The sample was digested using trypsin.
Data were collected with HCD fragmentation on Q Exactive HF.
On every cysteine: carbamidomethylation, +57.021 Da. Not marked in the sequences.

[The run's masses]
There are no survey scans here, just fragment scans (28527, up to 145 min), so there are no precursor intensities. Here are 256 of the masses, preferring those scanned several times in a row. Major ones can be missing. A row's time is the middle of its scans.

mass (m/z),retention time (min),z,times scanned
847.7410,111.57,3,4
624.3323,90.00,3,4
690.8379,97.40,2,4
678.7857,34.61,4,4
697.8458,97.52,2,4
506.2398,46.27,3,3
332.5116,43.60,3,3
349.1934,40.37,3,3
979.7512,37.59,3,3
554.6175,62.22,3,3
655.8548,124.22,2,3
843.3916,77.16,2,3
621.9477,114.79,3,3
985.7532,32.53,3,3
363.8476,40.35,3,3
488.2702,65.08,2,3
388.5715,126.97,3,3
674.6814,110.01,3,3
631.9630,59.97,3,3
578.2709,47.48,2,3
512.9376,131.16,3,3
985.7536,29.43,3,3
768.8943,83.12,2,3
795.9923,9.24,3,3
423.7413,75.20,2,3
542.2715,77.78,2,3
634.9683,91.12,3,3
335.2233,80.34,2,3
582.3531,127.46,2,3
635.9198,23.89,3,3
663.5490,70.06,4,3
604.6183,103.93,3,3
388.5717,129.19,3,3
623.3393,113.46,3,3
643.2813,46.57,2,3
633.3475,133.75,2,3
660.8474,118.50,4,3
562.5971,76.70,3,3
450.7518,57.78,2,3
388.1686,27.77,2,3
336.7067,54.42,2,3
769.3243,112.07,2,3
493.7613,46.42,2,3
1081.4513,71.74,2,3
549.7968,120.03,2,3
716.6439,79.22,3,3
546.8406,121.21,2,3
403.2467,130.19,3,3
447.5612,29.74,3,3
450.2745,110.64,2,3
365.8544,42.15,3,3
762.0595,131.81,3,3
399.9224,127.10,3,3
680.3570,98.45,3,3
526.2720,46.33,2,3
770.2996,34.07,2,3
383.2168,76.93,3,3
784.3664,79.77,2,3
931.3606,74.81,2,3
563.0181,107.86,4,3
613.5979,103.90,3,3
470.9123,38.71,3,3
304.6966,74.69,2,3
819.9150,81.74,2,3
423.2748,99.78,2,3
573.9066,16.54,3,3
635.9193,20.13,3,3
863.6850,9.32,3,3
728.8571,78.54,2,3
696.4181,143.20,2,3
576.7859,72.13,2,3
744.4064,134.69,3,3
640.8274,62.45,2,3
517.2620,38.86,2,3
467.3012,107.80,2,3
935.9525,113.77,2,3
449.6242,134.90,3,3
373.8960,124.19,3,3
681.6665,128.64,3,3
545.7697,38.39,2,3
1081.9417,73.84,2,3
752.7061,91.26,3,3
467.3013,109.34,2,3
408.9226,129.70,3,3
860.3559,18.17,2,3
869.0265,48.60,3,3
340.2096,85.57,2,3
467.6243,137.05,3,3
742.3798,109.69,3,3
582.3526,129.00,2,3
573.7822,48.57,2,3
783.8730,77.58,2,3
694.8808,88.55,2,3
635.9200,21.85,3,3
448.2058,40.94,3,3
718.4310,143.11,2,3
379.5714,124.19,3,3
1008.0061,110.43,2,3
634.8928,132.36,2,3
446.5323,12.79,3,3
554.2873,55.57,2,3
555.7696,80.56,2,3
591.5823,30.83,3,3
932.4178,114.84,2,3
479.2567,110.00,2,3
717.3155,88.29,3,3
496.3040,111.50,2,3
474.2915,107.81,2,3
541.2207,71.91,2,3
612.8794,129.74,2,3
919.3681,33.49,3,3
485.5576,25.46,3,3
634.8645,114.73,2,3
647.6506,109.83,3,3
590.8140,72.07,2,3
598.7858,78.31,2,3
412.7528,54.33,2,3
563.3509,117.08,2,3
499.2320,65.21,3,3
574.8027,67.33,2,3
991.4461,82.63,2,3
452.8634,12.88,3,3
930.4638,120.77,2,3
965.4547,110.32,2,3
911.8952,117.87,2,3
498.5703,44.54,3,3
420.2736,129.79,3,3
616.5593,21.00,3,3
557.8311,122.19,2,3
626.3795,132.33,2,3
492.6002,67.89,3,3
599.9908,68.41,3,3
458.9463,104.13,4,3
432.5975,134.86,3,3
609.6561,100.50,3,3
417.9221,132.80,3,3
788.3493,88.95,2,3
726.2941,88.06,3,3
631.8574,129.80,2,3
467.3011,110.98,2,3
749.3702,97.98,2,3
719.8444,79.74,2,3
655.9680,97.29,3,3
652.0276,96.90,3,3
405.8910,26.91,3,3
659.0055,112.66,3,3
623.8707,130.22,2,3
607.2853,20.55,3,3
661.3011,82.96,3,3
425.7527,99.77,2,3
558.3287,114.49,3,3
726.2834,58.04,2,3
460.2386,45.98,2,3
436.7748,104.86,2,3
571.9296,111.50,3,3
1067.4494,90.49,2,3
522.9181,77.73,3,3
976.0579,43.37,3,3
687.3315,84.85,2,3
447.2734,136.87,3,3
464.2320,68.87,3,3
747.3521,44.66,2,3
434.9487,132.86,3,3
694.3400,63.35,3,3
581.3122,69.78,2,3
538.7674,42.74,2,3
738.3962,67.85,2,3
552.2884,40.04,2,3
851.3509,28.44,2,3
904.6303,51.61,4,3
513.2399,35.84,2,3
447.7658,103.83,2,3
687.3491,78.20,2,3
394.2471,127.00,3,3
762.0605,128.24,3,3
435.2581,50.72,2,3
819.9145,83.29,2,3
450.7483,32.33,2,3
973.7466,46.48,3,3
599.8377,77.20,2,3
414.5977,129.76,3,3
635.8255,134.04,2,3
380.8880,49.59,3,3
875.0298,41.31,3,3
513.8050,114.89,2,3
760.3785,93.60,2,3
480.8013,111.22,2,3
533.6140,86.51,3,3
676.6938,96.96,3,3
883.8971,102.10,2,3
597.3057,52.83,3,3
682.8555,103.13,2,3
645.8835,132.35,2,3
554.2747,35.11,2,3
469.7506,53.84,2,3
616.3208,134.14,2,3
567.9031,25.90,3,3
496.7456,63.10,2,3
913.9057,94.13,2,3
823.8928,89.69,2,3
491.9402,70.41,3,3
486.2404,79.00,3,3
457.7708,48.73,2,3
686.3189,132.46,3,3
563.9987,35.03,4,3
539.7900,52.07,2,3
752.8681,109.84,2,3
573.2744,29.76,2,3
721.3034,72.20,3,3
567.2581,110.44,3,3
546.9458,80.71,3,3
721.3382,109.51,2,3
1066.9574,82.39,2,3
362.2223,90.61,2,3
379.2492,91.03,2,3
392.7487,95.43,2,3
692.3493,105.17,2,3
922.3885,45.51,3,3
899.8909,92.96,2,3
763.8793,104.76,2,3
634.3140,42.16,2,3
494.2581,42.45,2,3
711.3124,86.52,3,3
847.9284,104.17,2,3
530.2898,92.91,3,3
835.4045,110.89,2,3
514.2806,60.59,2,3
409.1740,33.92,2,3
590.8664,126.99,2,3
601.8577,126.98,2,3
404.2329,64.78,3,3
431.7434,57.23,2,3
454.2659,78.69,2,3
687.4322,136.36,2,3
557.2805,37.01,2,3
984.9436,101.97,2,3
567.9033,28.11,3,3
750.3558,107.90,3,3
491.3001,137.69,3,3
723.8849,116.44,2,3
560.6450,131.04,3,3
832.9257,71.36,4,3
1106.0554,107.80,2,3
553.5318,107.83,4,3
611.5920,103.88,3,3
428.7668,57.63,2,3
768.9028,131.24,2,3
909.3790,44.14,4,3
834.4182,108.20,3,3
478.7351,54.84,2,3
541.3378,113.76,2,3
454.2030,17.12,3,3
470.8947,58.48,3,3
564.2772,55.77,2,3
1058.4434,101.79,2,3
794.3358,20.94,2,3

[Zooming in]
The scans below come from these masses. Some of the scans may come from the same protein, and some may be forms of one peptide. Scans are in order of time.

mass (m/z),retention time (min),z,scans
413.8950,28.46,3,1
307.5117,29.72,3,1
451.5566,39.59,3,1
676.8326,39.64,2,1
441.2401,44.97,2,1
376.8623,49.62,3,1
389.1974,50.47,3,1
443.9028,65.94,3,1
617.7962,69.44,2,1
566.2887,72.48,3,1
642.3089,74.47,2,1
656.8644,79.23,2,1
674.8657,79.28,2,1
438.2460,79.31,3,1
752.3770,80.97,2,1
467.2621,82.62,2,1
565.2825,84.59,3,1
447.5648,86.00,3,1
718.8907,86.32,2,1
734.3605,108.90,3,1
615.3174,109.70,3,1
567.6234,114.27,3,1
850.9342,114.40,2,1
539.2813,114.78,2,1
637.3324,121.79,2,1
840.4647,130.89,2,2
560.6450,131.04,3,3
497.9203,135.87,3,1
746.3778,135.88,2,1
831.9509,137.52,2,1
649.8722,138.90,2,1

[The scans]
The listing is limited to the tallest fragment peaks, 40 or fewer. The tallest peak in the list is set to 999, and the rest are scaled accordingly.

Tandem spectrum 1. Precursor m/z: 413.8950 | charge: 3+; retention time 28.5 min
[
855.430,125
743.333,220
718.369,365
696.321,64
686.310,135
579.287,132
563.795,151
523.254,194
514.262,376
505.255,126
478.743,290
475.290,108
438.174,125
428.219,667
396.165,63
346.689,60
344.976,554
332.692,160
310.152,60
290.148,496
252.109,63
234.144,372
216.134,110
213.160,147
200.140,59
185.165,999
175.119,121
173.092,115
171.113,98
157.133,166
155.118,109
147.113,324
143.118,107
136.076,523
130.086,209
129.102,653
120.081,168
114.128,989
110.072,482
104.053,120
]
Best match: LVATHNEAGLSK - 99%
Peaks accounted for: y1 147.113 | y2 234.144 | y5 475.290 | y7 718.369 | y8 855.430 | y8++ 428.219 | y9++ 478.743 | y10++ 514.262 | y11++ 563.795 | b2 213.160 | y1-H2O 129.102 | y1-NH3 130.086 | y2-H2O 216.134 | y10-H2O++ 505.255 | a2 185.165 | internal VA-CO 143.118 | internal VA 171.113 | internal AT 173.092 | internal HN 252.109 | internal ATH 310.152 | imm. H 110.072

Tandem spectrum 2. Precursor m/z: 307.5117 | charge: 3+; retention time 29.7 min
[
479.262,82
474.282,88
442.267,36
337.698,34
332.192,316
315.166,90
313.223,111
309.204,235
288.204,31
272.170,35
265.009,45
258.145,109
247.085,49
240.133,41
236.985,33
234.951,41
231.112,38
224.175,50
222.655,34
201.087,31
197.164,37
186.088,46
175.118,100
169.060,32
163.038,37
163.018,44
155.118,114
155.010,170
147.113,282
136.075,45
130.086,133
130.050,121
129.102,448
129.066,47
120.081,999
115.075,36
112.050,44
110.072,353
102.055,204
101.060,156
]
Best match: KIAEFGQK - 95%
Peaks accounted for: y1 147.113 | y3 332.192 | y4 479.262 | y4++ 240.133 | b3 313.223 | b4 442.267 | y1-H2O 129.102 | y1-NH3 130.086 | y2-NH3 258.145 | y3-NH3 315.166 | b2-H2O 224.175 | internal GQ 186.088 | internal AE 201.087 | imm. E 102.055 | imm. F 120.081

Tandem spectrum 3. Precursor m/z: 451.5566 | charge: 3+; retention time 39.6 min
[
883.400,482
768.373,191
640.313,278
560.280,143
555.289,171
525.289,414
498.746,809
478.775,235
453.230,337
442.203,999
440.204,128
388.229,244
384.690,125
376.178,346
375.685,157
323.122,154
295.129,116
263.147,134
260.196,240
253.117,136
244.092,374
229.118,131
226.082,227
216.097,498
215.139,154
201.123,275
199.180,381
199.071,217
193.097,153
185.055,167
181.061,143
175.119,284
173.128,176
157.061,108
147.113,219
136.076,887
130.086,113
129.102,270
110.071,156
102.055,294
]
Best match: NELIDQDHNVR - 99%
Peaks accounted for: y1 175.119 | y3 388.229 | y4 525.289 | y4++ 263.147 | y5 640.313 | y6 768.373 | y6++ 384.690 | y7 883.400 | y7++ 442.203 | y8++ 498.746 | y9++ 555.289 | b2 244.092 | y6-H2O++ 375.685 | y6-NH3++ 376.178 | b2-H2O 226.082 | b4-NH3 453.230 | a2 216.097 | internal ID-CO 201.123 | internal ID 229.118 | imm. E 102.055 | imm. H 110.071

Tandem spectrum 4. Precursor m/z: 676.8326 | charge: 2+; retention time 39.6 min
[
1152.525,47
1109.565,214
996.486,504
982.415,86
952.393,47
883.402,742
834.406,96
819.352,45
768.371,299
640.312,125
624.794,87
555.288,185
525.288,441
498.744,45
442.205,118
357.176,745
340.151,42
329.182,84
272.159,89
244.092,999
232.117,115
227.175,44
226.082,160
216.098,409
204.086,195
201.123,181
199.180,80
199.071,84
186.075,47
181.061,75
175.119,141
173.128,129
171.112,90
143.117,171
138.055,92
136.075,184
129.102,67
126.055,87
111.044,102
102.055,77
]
The same neutral mass as scan 3, at another charge and at about the same time. Shared peaks include that scan's y1, y4, y5, y6, y7, y7++, y8++ and y9++.
Best match: NELIDQDHNVR - 99%
Peaks accounted for: y1 175.119 | y4 525.288 | y5 640.312 | y6 768.371 | y7 883.402 | y7++ 442.205 | y8 996.486 | y8++ 498.744 | y9 1109.565 | y9++ 555.288 | b2 244.092 | b3 357.176 | b2-H2O 226.082 | b3-NH3 340.151 | a2 216.098 | a3 329.182 | internal LI-CO 199.180 | internal LI 227.175 | imm. E 102.055

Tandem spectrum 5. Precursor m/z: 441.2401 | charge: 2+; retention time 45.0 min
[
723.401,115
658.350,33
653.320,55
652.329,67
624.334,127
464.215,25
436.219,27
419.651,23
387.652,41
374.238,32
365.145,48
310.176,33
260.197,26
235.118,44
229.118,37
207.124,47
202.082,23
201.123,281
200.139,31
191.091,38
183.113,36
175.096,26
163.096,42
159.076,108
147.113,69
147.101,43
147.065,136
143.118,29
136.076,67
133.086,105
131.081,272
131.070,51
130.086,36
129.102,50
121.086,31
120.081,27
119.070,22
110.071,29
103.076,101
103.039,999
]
Best match: SAVSNYIK - 95%
Peaks accounted for: y1 147.113 | y2 260.197 | y5 624.334 | y6 723.401 | b2 159.076 | y1-H2O 129.102 | y1-NH3 130.086 | a2 131.081 | internal SNY 365.145 | internal VSNY 464.215 | imm. Y 136.076

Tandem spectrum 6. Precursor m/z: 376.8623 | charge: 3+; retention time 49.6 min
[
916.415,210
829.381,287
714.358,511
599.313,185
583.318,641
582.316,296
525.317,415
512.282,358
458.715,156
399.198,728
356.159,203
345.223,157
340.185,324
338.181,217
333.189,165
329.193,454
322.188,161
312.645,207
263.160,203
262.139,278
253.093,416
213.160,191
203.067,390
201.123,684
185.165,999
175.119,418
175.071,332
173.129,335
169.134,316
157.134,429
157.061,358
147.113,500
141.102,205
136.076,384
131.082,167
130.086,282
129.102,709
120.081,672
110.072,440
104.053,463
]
Best match: VLSDMAIHDK - 99%
Peaks accounted for: y1 147.113 | y2 262.139 | y3 399.198 | y4 512.282 | y5 583.318 | y6 714.358 | y7 829.381 | y8 916.415 | y8++ 458.715 | b2 213.160 | y1-H2O 129.102 | y1-NH3 130.086 | a2 185.165 | internal LS-CO 173.129 | internal SD-CO 175.071 | internal LS 201.123 | internal SD 203.067 | internal HD 253.093 | internal AIH 322.188 | imm. M 104.053 | imm. H 110.072

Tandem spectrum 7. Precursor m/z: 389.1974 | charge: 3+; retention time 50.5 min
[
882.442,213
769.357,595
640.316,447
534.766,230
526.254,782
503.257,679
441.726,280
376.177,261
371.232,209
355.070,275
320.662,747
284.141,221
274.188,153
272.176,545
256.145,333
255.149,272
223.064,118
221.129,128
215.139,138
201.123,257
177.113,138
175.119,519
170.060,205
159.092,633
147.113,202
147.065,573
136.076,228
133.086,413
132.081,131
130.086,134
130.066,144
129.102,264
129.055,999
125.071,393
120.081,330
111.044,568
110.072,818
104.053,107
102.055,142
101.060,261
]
Best match: PWLEHDNVR - 99%
Peaks accounted for: y1 175.119 | y2 274.188 | y4 503.257 | y5 640.316 | y5++ 320.662 | y6 769.357 | y7 882.442 | y7++ 441.726 | y8++ 534.766 | b2 284.141 | y6-H2O++ 376.177 | y8-NH3++ 526.254 | a2 256.145 | imm. E 102.055 | imm. H 110.072 | imm. W 159.092

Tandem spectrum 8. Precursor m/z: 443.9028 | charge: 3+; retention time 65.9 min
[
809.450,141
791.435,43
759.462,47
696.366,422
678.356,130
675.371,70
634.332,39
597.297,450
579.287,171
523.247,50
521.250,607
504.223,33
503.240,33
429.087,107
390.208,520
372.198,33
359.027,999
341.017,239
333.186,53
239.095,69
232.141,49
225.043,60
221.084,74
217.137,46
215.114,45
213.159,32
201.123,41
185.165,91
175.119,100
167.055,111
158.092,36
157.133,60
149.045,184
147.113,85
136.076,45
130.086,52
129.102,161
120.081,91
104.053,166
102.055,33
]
Best match: EVRPDVIMGTGR - 99%
Peaks accounted for: y1 175.119 | y2 232.141 | y3 333.186 | y4 390.208 | y5 521.250 | y6 634.332 | b5 597.297 | b6 696.366 | b7 809.450 | y1-NH3 158.092 | y2-NH3 215.114 | y4-H2O 372.198 | y5-H2O 503.240 | y5-NH3 504.223 | b5-H2O 579.287 | b6-H2O 678.356 | b7-H2O 791.435 | a1 102.055 | a2 201.123 | internal VI-CO 185.165 | internal VI 213.159 | imm. M 104.053

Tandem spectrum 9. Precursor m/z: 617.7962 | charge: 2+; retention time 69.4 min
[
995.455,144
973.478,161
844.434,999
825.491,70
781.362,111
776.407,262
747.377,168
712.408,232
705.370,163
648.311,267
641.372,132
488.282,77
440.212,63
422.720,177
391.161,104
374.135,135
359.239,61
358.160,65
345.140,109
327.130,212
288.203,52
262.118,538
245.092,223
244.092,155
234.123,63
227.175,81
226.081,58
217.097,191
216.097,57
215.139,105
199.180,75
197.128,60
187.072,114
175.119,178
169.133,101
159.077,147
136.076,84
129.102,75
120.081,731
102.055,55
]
Best match: FNEPVCEALR - 99%
Peaks accounted for: y1 175.119 | y2 288.203 | y3 359.239 | y4 488.282 | y5 648.311 | y6 747.377 | y7 844.434 | y7++ 422.720 | y8 973.478 | b2 262.118 | b3 391.161 | b2-NH3 245.092 | b3-NH3 374.135 | a2 234.123 | internal PV-CO 169.133 | internal PV 197.128 | internal NE-CO 216.097 | internal NE-H2O 226.081 | internal NE 244.092 | internal NEPV 440.212 | imm. E 102.055 | imm. F 120.081

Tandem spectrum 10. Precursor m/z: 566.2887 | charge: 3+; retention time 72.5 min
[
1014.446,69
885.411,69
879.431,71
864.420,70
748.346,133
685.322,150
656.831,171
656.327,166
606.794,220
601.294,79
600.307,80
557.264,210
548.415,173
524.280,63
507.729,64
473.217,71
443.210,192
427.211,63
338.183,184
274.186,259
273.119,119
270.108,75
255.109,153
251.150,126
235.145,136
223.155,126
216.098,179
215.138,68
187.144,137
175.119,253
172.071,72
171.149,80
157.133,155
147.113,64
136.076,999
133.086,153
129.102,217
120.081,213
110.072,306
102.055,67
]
Best match: GNTLVVVEHDEDTIR - 99%
Peaks accounted for: y1 175.119 | y6 748.346 | y7 885.411 | y7++ 443.210 | y8 1014.446 | y8++ 507.729 | y9++ 557.264 | y10++ 606.794 | y11++ 656.327 | b2 172.071 | b3 273.119 | b3-H2O 255.109 | imm. E 102.055 | imm. H 110.072 | y11++ isotope 656.831

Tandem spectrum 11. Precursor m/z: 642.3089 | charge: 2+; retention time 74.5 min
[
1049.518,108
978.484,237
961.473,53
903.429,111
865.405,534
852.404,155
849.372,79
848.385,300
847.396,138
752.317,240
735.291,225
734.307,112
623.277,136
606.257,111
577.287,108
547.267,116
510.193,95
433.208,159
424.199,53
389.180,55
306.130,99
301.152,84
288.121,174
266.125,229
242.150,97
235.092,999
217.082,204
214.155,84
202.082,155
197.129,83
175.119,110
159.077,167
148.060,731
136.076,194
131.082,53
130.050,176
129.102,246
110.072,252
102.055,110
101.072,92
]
Best match: QEDHIELIASE - 99%
Peaks accounted for: y1 148.060 | y2 235.092 | y3 306.130 | b4 510.193 | b5 623.277 | b6 752.317 | b7 865.405 | b7++ 433.208 | b8 978.484 | b9 1049.518 | y1-H2O 130.050 | y2-H2O 217.082 | y3-H2O 288.121 | b5-NH3 606.257 | b6-H2O 734.307 | b6-NH3 735.291 | b7-H2O 847.396 | b7-NH3 848.385 | b7-H2O++ 424.199 | b8-NH3 961.473 | a1 101.072 | internal AS-CO 131.082 | internal AS 159.077 | imm. E 102.055 | imm. H 110.072

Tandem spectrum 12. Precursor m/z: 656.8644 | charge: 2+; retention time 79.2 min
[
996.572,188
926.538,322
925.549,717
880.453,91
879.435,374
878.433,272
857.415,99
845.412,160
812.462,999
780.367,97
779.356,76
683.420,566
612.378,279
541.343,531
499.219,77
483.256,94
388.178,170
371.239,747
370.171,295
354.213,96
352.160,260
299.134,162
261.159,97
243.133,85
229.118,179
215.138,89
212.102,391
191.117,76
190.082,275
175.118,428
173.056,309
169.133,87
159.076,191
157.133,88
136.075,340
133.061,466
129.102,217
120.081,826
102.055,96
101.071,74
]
Best match: GTASAIEAAGIPVR - 99%
Peaks accounted for: y1 175.118 | y3 371.239 | y5 541.343 | y6 612.378 | y7 683.420 | y8 812.462 | y9 925.549 | y10 996.572 | b2 159.076 | b5 388.178 | y3-NH3 354.213 | b3-H2O 212.102 | b4-H2O 299.134 | b5-H2O 370.171 | b6-H2O 483.256 | internal IE-CO 215.138 | internal IE 243.133 | imm. E 102.055

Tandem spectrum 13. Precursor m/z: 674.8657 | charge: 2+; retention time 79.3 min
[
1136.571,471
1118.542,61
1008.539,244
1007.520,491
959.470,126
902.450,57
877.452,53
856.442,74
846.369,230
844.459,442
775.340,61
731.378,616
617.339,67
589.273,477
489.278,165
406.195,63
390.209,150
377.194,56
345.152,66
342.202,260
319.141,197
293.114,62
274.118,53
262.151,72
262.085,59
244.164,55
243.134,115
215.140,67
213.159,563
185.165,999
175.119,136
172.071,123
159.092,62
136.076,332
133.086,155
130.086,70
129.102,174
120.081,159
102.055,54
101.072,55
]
Best match: VLEYLNQVQSR - 99%
Peaks accounted for: y1 175.119 | y2 262.151 | y3 390.209 | y4 489.278 | y5 617.339 | y6 731.378 | y7 844.459 | y8 1007.520 | y9 1136.571 | b2 213.159 | b3 342.202 | y9-H2O 1118.542 | a2 185.165 | internal LE-CO 215.140 | internal LE 243.134 | internal EY 293.114 | internal LEY 406.195 | imm. Q 101.072 | imm. E 102.055 | imm. Y 136.076

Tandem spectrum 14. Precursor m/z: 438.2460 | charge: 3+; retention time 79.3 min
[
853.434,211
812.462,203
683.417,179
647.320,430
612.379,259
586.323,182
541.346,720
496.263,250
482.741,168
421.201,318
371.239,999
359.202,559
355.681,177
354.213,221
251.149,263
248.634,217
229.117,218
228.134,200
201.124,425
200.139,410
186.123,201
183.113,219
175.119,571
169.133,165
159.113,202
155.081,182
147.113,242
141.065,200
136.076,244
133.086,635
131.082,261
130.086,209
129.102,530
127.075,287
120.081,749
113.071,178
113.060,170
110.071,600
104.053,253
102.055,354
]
The same neutral mass as scan 12, at another charge and at about the same time. Recurring here: that scan's y1, y3, y5, y6, y7 and y8.
Best match: GTASAIEAAGIPVR - 90%
Peaks accounted for: y1 175.119 | y3 371.239 | y3++ 186.123 | y5 541.346 | y6 612.379 | y7 683.417 | y8 812.462 | y3-NH3 354.213 | b2-H2O 141.065 | a2 131.082 | imm. E 102.055

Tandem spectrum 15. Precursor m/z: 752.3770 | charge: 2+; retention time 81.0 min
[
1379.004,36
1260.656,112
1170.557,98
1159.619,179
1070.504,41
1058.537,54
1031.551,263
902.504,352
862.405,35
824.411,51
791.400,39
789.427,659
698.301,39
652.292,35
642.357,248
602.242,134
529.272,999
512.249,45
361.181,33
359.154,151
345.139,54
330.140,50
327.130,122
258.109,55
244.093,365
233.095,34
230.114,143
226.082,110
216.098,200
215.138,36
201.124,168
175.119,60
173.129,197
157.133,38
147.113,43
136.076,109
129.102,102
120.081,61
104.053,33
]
Best match: NETQEIFIPAGER - 99%
Peaks accounted for: y1 175.119 | y3 361.181 | y5 529.272 | y6 642.357 | y7 789.427 | y8 902.504 | y9 1031.551 | y10 1159.619 | y11 1260.656 | b2 244.093 | b3 345.139 | b5 602.242 | y5-NH3 512.249 | b2-H2O 226.082 | b3-H2O 327.130 | b6-NH3 698.301 | a2 216.098 | internal TQ 230.114 | internal QE 258.109 | internal ETQ 359.154 | imm. F 120.081

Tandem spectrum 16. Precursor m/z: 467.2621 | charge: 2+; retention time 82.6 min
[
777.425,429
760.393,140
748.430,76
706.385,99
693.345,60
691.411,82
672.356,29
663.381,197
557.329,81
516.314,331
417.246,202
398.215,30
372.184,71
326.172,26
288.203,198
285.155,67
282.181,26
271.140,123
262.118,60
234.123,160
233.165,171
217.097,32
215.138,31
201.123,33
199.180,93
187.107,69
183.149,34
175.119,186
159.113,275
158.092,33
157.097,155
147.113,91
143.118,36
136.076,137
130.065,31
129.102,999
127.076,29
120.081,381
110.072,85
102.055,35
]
Best match: GVNFVELR - 99%
Peaks accounted for: y1 175.119 | y2 288.203 | y3 417.246 | y4 516.314 | y5 663.381 | y6 777.425 | b2 157.097 | b3 271.140 | y1-NH3 158.092 | y6-NH3 760.393 | a2 129.102 | internal NF-CO 234.123 | internal NF 262.118 | imm. E 102.055 | imm. F 120.081

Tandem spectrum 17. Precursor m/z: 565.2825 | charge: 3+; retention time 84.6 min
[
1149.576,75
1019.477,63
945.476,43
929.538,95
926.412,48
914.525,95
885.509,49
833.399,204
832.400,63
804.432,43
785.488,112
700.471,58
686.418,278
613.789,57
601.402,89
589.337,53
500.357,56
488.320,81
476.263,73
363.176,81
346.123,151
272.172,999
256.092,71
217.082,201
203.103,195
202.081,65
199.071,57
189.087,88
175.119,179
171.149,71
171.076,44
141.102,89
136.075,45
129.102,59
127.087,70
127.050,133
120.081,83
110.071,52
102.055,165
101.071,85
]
Best match: GSEPGAHILSGAVMDPR - 90%
Peaks accounted for: y1 175.119 | y2 272.172 | y8 832.400 | y9 945.476 | b2-H2O 127.050 | b3-H2O 256.092 | internal PGAH 363.176 | internal PGAHI 476.263 | imm. E 102.055 | imm. H 110.071

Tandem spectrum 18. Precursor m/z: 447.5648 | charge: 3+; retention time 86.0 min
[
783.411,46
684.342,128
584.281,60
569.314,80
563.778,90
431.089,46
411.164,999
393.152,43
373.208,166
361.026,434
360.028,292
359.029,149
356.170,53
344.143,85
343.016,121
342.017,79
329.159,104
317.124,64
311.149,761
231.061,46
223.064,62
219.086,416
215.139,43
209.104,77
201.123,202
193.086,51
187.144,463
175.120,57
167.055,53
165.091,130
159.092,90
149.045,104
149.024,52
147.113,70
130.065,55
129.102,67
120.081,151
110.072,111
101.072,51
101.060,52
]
Best match: TIDDLVDHTVGR - 90%
Peaks accounted for: y1 175.120 | y5 569.314 | y6 684.342 | y7 783.411 | y10++ 563.778 | b2 215.139 | a2 187.144 | imm. H 110.072

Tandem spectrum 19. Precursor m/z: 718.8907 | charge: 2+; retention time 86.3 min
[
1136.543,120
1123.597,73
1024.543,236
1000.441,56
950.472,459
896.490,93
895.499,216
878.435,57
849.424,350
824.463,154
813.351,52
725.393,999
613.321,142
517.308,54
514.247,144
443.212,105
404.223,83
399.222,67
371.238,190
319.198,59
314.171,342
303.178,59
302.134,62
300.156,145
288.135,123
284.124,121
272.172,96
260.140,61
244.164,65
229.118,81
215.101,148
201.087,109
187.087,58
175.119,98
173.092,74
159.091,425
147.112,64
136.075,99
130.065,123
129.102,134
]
Best match: VDVVEAVPAADVPR - 99%
Peaks accounted for: y1 175.119 | y2 272.172 | y3 371.238 | y7 725.393 | y8 824.463 | y9 895.499 | y10 1024.543 | y11 1123.597 | b2 215.101 | b3 314.171 | b6 613.321 | y8-NH3++ 404.223 | internal EA-CO 173.092 | internal EA 201.087 | internal VE 229.118 | internal VEA 300.156 | internal VVEA 399.222 | internal DVVE 443.212

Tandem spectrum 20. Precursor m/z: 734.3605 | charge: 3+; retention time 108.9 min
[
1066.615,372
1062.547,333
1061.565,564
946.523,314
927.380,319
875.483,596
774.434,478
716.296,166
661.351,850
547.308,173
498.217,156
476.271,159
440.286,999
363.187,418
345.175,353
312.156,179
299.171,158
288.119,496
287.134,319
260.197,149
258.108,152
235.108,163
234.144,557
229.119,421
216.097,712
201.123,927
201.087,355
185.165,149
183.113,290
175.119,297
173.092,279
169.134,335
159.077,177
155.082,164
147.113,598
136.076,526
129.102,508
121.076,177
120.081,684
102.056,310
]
Best match: EVTGEAEGNGPVDATLNAIESK - 99%
Peaks accounted for: y1 147.113 | y2 234.144 | y3 363.187 | y4 476.271 | y5 547.308 | y6 661.351 | y7 774.434 | y8 875.483 | y9 946.523 | b2 229.119 | y1-H2O 129.102 | y3-H2O 345.175 | y3-H2O++ 173.092 | b3-H2O 312.156 | b5-H2O 498.217 | a1 102.056 | a2 201.123 | internal GP 155.082 | internal TG 159.077 | internal EA 201.087 | internal GEA 258.108 | internal TGE 288.119 | internal LNA 299.171

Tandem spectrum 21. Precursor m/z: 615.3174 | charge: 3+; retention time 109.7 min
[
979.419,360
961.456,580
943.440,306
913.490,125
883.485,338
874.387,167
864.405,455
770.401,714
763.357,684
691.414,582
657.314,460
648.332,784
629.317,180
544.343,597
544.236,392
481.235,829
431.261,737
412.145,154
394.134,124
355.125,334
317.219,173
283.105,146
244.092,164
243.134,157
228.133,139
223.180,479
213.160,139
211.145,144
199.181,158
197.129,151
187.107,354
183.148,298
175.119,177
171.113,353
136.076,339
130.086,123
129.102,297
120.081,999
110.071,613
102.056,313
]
Best match: MFQHILIPTDGSELSR - 99%
Peaks accounted for: y1 175.119 | y6 648.332 | y7 763.357 | y8 864.405 | y9 961.456 | y9++ 481.235 | b4 544.236 | b5 657.314 | b6 770.401 | b7 883.485 | y9-H2O 943.440 | internal IP-CO 183.148 | internal IP 211.145 | internal EL 243.134 | imm. E 102.056 | imm. H 110.071 | imm. F 120.081

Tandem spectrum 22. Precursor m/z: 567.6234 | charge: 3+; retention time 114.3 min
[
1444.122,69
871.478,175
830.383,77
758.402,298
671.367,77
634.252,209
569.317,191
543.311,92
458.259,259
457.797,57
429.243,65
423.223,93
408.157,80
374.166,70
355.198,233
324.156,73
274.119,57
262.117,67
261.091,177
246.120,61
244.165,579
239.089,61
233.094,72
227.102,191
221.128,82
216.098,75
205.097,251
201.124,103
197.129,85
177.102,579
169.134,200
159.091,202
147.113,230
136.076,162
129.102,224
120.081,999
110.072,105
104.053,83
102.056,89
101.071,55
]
Best match: MEFPEPVISQAVEPK - 99%
Peaks accounted for: y1 147.113 | y2 244.165 | y5 543.311 | y6 671.367 | y7 758.402 | y8 871.478 | b2 261.091 | b3 408.157 | b5 634.252 | b7 830.383 | y1-H2O 129.102 | y3-H2O 355.198 | a2 233.094 | internal PV-CO 169.134 | internal PV 197.129 | internal IS 201.124 | internal SQ 216.098 | internal PE 227.102 | internal PEP 324.156 | internal PEPV 423.223 | imm. Q 101.071 | imm. E 102.056 | imm. M 104.053 | imm. F 120.081

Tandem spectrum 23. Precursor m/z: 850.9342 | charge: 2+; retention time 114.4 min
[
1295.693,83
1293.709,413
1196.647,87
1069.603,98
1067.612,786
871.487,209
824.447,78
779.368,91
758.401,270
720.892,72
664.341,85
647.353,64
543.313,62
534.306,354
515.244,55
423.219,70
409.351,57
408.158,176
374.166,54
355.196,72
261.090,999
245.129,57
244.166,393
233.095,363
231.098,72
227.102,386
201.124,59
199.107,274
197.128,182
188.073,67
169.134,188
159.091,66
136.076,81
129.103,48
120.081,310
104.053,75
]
Same neutral mass as scan 22, in a different charge state and at about the same time. The peaks in common include scan 22's b2, b3, y2, y5, y7 and y8.
Best match: MEFPEPVISQAVEPK - 99%
Peaks accounted for: y2 244.166 | y5 543.313 | y7 758.401 | y8 871.487 | y10 1067.612 | y10++ 534.306 | y11 1196.647 | y12 1293.709 | y12++ 647.353 | y13++ 720.892 | b2 261.090 | b3 408.158 | y1-H2O 129.103 | y3-H2O 355.196 | a2 233.095 | internal PV-CO 169.134 | internal PV 197.128 | internal PE-CO 199.107 | internal IS 201.124 | internal PE 227.102 | internal FP 245.129 | imm. M 104.053 | imm. F 120.081

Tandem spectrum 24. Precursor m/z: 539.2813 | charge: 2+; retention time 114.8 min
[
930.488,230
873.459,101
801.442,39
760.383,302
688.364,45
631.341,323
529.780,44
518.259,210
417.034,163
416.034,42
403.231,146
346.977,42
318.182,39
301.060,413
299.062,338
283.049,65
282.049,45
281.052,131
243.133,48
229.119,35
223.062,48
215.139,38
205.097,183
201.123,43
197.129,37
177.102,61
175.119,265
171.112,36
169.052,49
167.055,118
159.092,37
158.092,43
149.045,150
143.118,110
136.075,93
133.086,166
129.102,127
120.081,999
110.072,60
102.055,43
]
Best match: FGLELDLDR - 99%
Peaks accounted for: y1 175.119 | y3 403.231 | y4 518.259 | y5 631.341 | y6 760.383 | y8 930.488 | b2 205.097 | b3 318.182 | y1-NH3 158.092 | a2 177.102 | internal GL-CO 143.118 | internal GL 171.112 | internal LD-CO 201.123 | internal LE-CO 215.139 | internal LD 229.119 | internal LE 243.133 | imm. E 102.055 | imm. F 120.081

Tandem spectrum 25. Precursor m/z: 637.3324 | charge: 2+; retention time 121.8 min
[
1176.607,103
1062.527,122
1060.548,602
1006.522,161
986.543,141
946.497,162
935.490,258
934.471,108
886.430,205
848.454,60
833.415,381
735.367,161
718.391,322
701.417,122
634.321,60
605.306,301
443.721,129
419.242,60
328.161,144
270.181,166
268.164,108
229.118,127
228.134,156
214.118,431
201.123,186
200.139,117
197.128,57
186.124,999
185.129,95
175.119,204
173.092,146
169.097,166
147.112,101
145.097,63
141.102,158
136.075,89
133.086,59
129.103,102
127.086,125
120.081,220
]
Best match: NVNLDIGEMLR - 99%
Peaks accounted for: y1 175.119 | y3 419.242 | y5 605.306 | y6 718.391 | y7 833.415 | y8 946.497 | y9 1060.548 | b2 214.118 | b3 328.161 | a2 186.124 | internal NL-CO 200.139 | internal LD-CO 201.123 | internal NL 228.134 | internal LD 229.118

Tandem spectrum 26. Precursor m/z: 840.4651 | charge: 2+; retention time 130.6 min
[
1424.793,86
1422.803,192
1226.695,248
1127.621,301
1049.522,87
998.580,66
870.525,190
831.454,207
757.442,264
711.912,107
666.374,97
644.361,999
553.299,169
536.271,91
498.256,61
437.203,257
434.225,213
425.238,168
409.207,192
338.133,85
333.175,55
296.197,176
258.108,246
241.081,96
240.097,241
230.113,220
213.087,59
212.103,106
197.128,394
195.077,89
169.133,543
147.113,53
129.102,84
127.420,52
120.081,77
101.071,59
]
Best match: QEPVVEQLLPLTADK - 99%
Peaks accounted for: y1 147.113 | y3 333.175 | y4 434.225 | y6 644.361 | y7 757.442 | y8 870.525 | y9 998.580 | y10 1127.621 | y11 1226.695 | y13 1422.803 | y13++ 711.912 | b2 258.108 | b5 553.299 | y1-H2O 129.102 | b2-H2O 240.097 | b2-NH3 241.081 | b3-NH3 338.133 | b4-NH3 437.203 | b5-NH3 536.271 | a1 101.071 | a2 230.113 | parent-H2O++ 831.454 | internal PV-CO 169.133 | internal PV 197.128 | internal PVV 296.197 | internal EPVV 425.238 | internal PLTAD 498.256

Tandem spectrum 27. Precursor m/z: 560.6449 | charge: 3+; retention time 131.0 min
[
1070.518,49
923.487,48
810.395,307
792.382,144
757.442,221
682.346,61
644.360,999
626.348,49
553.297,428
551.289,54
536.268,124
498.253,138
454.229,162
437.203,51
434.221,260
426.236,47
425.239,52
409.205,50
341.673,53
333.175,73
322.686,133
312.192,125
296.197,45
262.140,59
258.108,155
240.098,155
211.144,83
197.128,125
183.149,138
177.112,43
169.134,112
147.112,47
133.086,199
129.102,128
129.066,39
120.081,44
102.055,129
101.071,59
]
Same neutral mass as scan 26, at another charge and at about the same time. The peaks in common include that scan's b2, b5, y1, y3, y4, y6 and y7.
Best match: QEPVVEQLLPLTADK - 99%
Peaks accounted for: y1 147.112 | y2 262.140 | y3 333.175 | y4 434.221 | y6 644.360 | y6++ 322.686 | y7 757.442 | b2 258.108 | b4 454.229 | b5 553.297 | b6 682.346 | b7 810.395 | b8 923.487 | y1-H2O 129.102 | y6-H2O 626.348 | b2-H2O 240.098 | b4-NH3 437.203 | b5-NH3 536.268 | b7-H2O 792.382 | a1 101.071 | a4 426.236 | internal PV-CO 169.134 | internal LP-CO 183.149 | internal PV 197.128 | internal LP 211.144 | internal PVV 296.197 | internal PLT 312.192 | internal EPVV 425.239 | internal PLTAD 498.253 | imm. E 102.055

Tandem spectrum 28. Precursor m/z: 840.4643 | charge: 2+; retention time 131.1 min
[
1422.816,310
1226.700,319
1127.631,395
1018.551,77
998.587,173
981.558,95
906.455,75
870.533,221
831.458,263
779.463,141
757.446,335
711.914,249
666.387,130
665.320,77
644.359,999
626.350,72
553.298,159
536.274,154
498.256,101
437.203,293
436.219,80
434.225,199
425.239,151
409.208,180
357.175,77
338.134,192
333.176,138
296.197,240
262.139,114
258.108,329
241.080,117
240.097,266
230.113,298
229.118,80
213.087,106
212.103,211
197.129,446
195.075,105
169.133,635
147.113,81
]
Same neutral mass as scan 27, at another charge and at about the same time. Recurring here: that scan's b2, b5, y1, y2, y3, y4, y6 and y7.
Best match: QEPVVEQLLPLTADK - 99%
Peaks accounted for: y1 147.113 | y2 262.139 | y3 333.176 | y4 434.225 | y6 644.359 | y7 757.446 | y8 870.533 | y9 998.587 | y10 1127.631 | y11 1226.700 | y13 1422.816 | y13++ 711.914 | b2 258.108 | b5 553.298 | y6-H2O 626.350 | y9-NH3 981.558 | b2-H2O 240.097 | b2-NH3 241.080 | b3-NH3 338.134 | b4-H2O 436.219 | b4-NH3 437.203 | b5-NH3 536.274 | b6-NH3 665.320 | b8-NH3 906.455 | b9-H2O 1018.551 | a2 230.113 | parent-H2O++ 831.458 | internal PV-CO 169.133 | internal PV 197.129 | internal VE 229.118 | internal PVV 296.197 | internal VEQ 357.175 | internal EPVV 425.239 | internal PLTAD 498.256 | internal PVVEQL 666.387

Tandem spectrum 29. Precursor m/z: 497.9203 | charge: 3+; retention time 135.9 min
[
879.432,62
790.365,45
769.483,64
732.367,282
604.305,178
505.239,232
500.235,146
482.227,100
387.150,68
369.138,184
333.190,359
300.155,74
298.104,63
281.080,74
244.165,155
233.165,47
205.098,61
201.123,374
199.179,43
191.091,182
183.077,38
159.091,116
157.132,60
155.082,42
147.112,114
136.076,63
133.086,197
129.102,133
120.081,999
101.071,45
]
Best match: EADAILFGAVGDWK - 99%
Peaks accounted for: y1 147.112 | y2 333.190 | y4 505.239 | y5 604.305 | y7 732.367 | y8 879.432 | b4 387.150 | b5 500.235 | y1-H2O 129.102 | b2-H2O 183.077 | b3-H2O 298.104 | b4-H2O 369.138 | b5-H2O 482.227 | internal FG 205.098 | internal DAI 300.155 | imm. F 120.081 | imm. W 159.091

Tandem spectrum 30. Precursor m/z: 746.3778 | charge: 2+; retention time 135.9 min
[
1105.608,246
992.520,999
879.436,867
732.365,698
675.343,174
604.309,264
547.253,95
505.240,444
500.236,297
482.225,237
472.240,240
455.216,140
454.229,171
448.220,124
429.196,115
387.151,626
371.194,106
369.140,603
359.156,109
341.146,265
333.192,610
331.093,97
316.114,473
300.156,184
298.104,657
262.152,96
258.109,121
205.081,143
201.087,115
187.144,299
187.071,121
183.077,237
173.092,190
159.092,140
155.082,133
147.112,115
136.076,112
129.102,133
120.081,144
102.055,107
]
Same neutral mass as scan 29, in a different charge state and at about the same time. Shared peaks include scan 29's b4, b5, y1, y2, y4, y5, y7 and y8.
Best match: EADAILFGAVGDWK - 99%
Peaks accounted for: y1 147.112 | y2 333.192 | y3 448.220 | y4 505.240 | y5 604.309 | y6 675.343 | y7 732.365 | y8 879.436 | y9 992.520 | y10 1105.608 | b2 201.087 | b3 316.114 | b4 387.151 | b5 500.236 | y1-H2O 129.102 | b2-H2O 183.077 | b3-H2O 298.104 | b4-H2O 369.140 | b5-H2O 482.225 | a1 102.055 | a2 173.092 | a4 359.156 | a5 472.240 | internal AD 187.071 | internal ADA 258.109 | internal DAI 300.156 | internal ADAI 371.194 | imm. F 120.081 | imm. W 159.092

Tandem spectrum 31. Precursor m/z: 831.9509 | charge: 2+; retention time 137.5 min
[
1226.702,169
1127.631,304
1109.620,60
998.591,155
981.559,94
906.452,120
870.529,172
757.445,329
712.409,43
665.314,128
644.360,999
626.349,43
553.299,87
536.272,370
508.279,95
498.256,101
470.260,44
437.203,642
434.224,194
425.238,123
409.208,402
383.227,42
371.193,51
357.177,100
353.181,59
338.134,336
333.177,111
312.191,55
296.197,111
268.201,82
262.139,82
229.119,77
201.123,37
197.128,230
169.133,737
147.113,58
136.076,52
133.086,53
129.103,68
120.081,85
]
Relative to scan 27, this peptide measures about 17.03 Da lighter. Recurring here: that scan's y1, y2, y3, y4, y6 and y7. Moved by the same mass: scan 27's b4 to 437.203, b5 to 536.272, b6 to 665.314, b8 to 906.452.
Best match: (pyro)-QEPVVEQLLPLTADK - 99%
Peaks accounted for: y1 147.113 | y2 262.139 | y3 333.177 | y4 434.224 | y6 644.360 | y7 757.445 | y8 870.529 | y9 998.591 | y10 1127.631 | y11 1226.702 | b3 338.134 | b4 437.203 | b5 536.272 | b6 665.314 | b8 906.452 | y1-H2O 129.103 | y6-H2O 626.349 | y9-NH3 981.559 | y10-H2O 1109.620 | a4 409.208 | a5 508.279 | internal PV-CO 169.133 | internal PV 197.128 | internal VE-CO 201.123 | internal VE 229.119 | internal PVV 296.197 | internal PLT 312.191 | internal EQL-H2O 353.181 | internal VEQ 357.177 | internal EQL 371.193 | internal PLTA 383.227 | internal EPVV 425.238 | internal VEQL 470.260 | internal PLTAD 498.256 | internal PVVEQ 553.299

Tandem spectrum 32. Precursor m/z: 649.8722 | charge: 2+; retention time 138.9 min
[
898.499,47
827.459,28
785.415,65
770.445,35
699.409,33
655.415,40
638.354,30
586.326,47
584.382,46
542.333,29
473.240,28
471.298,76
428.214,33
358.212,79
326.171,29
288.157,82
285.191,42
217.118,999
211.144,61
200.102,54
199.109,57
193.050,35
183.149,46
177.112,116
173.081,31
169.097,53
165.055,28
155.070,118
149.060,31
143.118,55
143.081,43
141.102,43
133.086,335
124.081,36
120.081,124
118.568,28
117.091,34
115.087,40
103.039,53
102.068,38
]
Best match: AAGIDPIFLLAPT - 99%
Peaks accounted for: y2 217.118 | y3 288.157 | b2 143.081 | b3 200.102 | b5 428.214 | b7 638.354 | b8 785.415 | b9 898.499 | y2-H2O 199.109 | a2 115.087 | internal AP-CO 141.102 | internal AP 169.097 | internal PI-CO 183.149 | internal PI 211.144 | internal IDP 326.171 | internal PIF 358.212 | internal PIFL 471.298 | internal DPIF 473.240 | internal PIFLL 584.382 | internal PIFLLA 655.415 | imm. F 120.081

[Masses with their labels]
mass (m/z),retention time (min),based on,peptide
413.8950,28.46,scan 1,LVATHNEAGLSK
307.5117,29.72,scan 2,KIAEFGQK
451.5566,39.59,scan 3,NELIDQDHNVR
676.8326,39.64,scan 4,NELIDQDHNVR
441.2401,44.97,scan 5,SAVSNYIK
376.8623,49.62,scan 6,VLSDMAIHDK
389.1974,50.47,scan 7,PWLEHDNVR
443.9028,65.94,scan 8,EVRPDVIMGTGR
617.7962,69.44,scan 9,FNEPVCEALR
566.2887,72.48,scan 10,GNTLVVVEHDEDTIR
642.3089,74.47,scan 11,QEDHIELIASE
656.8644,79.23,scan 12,GTASAIEAAGIPVR
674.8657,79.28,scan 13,VLEYLNQVQSR
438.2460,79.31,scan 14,GTASAIEAAGIPVR
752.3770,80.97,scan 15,NETQEIFIPAGER
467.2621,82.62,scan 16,GVNFVELR
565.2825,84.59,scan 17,GSEPGAHILSGAVMDPR
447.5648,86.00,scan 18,TIDDLVDHTVGR
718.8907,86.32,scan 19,VDVVEAVPAADVPR
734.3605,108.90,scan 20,EVTGEAEGNGPVDATLNAIESK
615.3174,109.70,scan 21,MFQHILIPTDGSELSR
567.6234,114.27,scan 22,MEFPEPVISQAVEPK
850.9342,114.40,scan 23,MEFPEPVISQAVEPK
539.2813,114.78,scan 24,FGLELDLDR
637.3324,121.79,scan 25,NVNLDIGEMLR
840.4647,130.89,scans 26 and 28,QEPVVEQLLPLTADK
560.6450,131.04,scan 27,QEPVVEQLLPLTADK
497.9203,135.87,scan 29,EADAILFGAVGDWK
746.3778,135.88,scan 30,EADAILFGAVGDWK
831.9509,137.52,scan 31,(pyro)-QEPVVEQLLPLTADK
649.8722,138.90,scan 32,AAGIDPIFLLAPT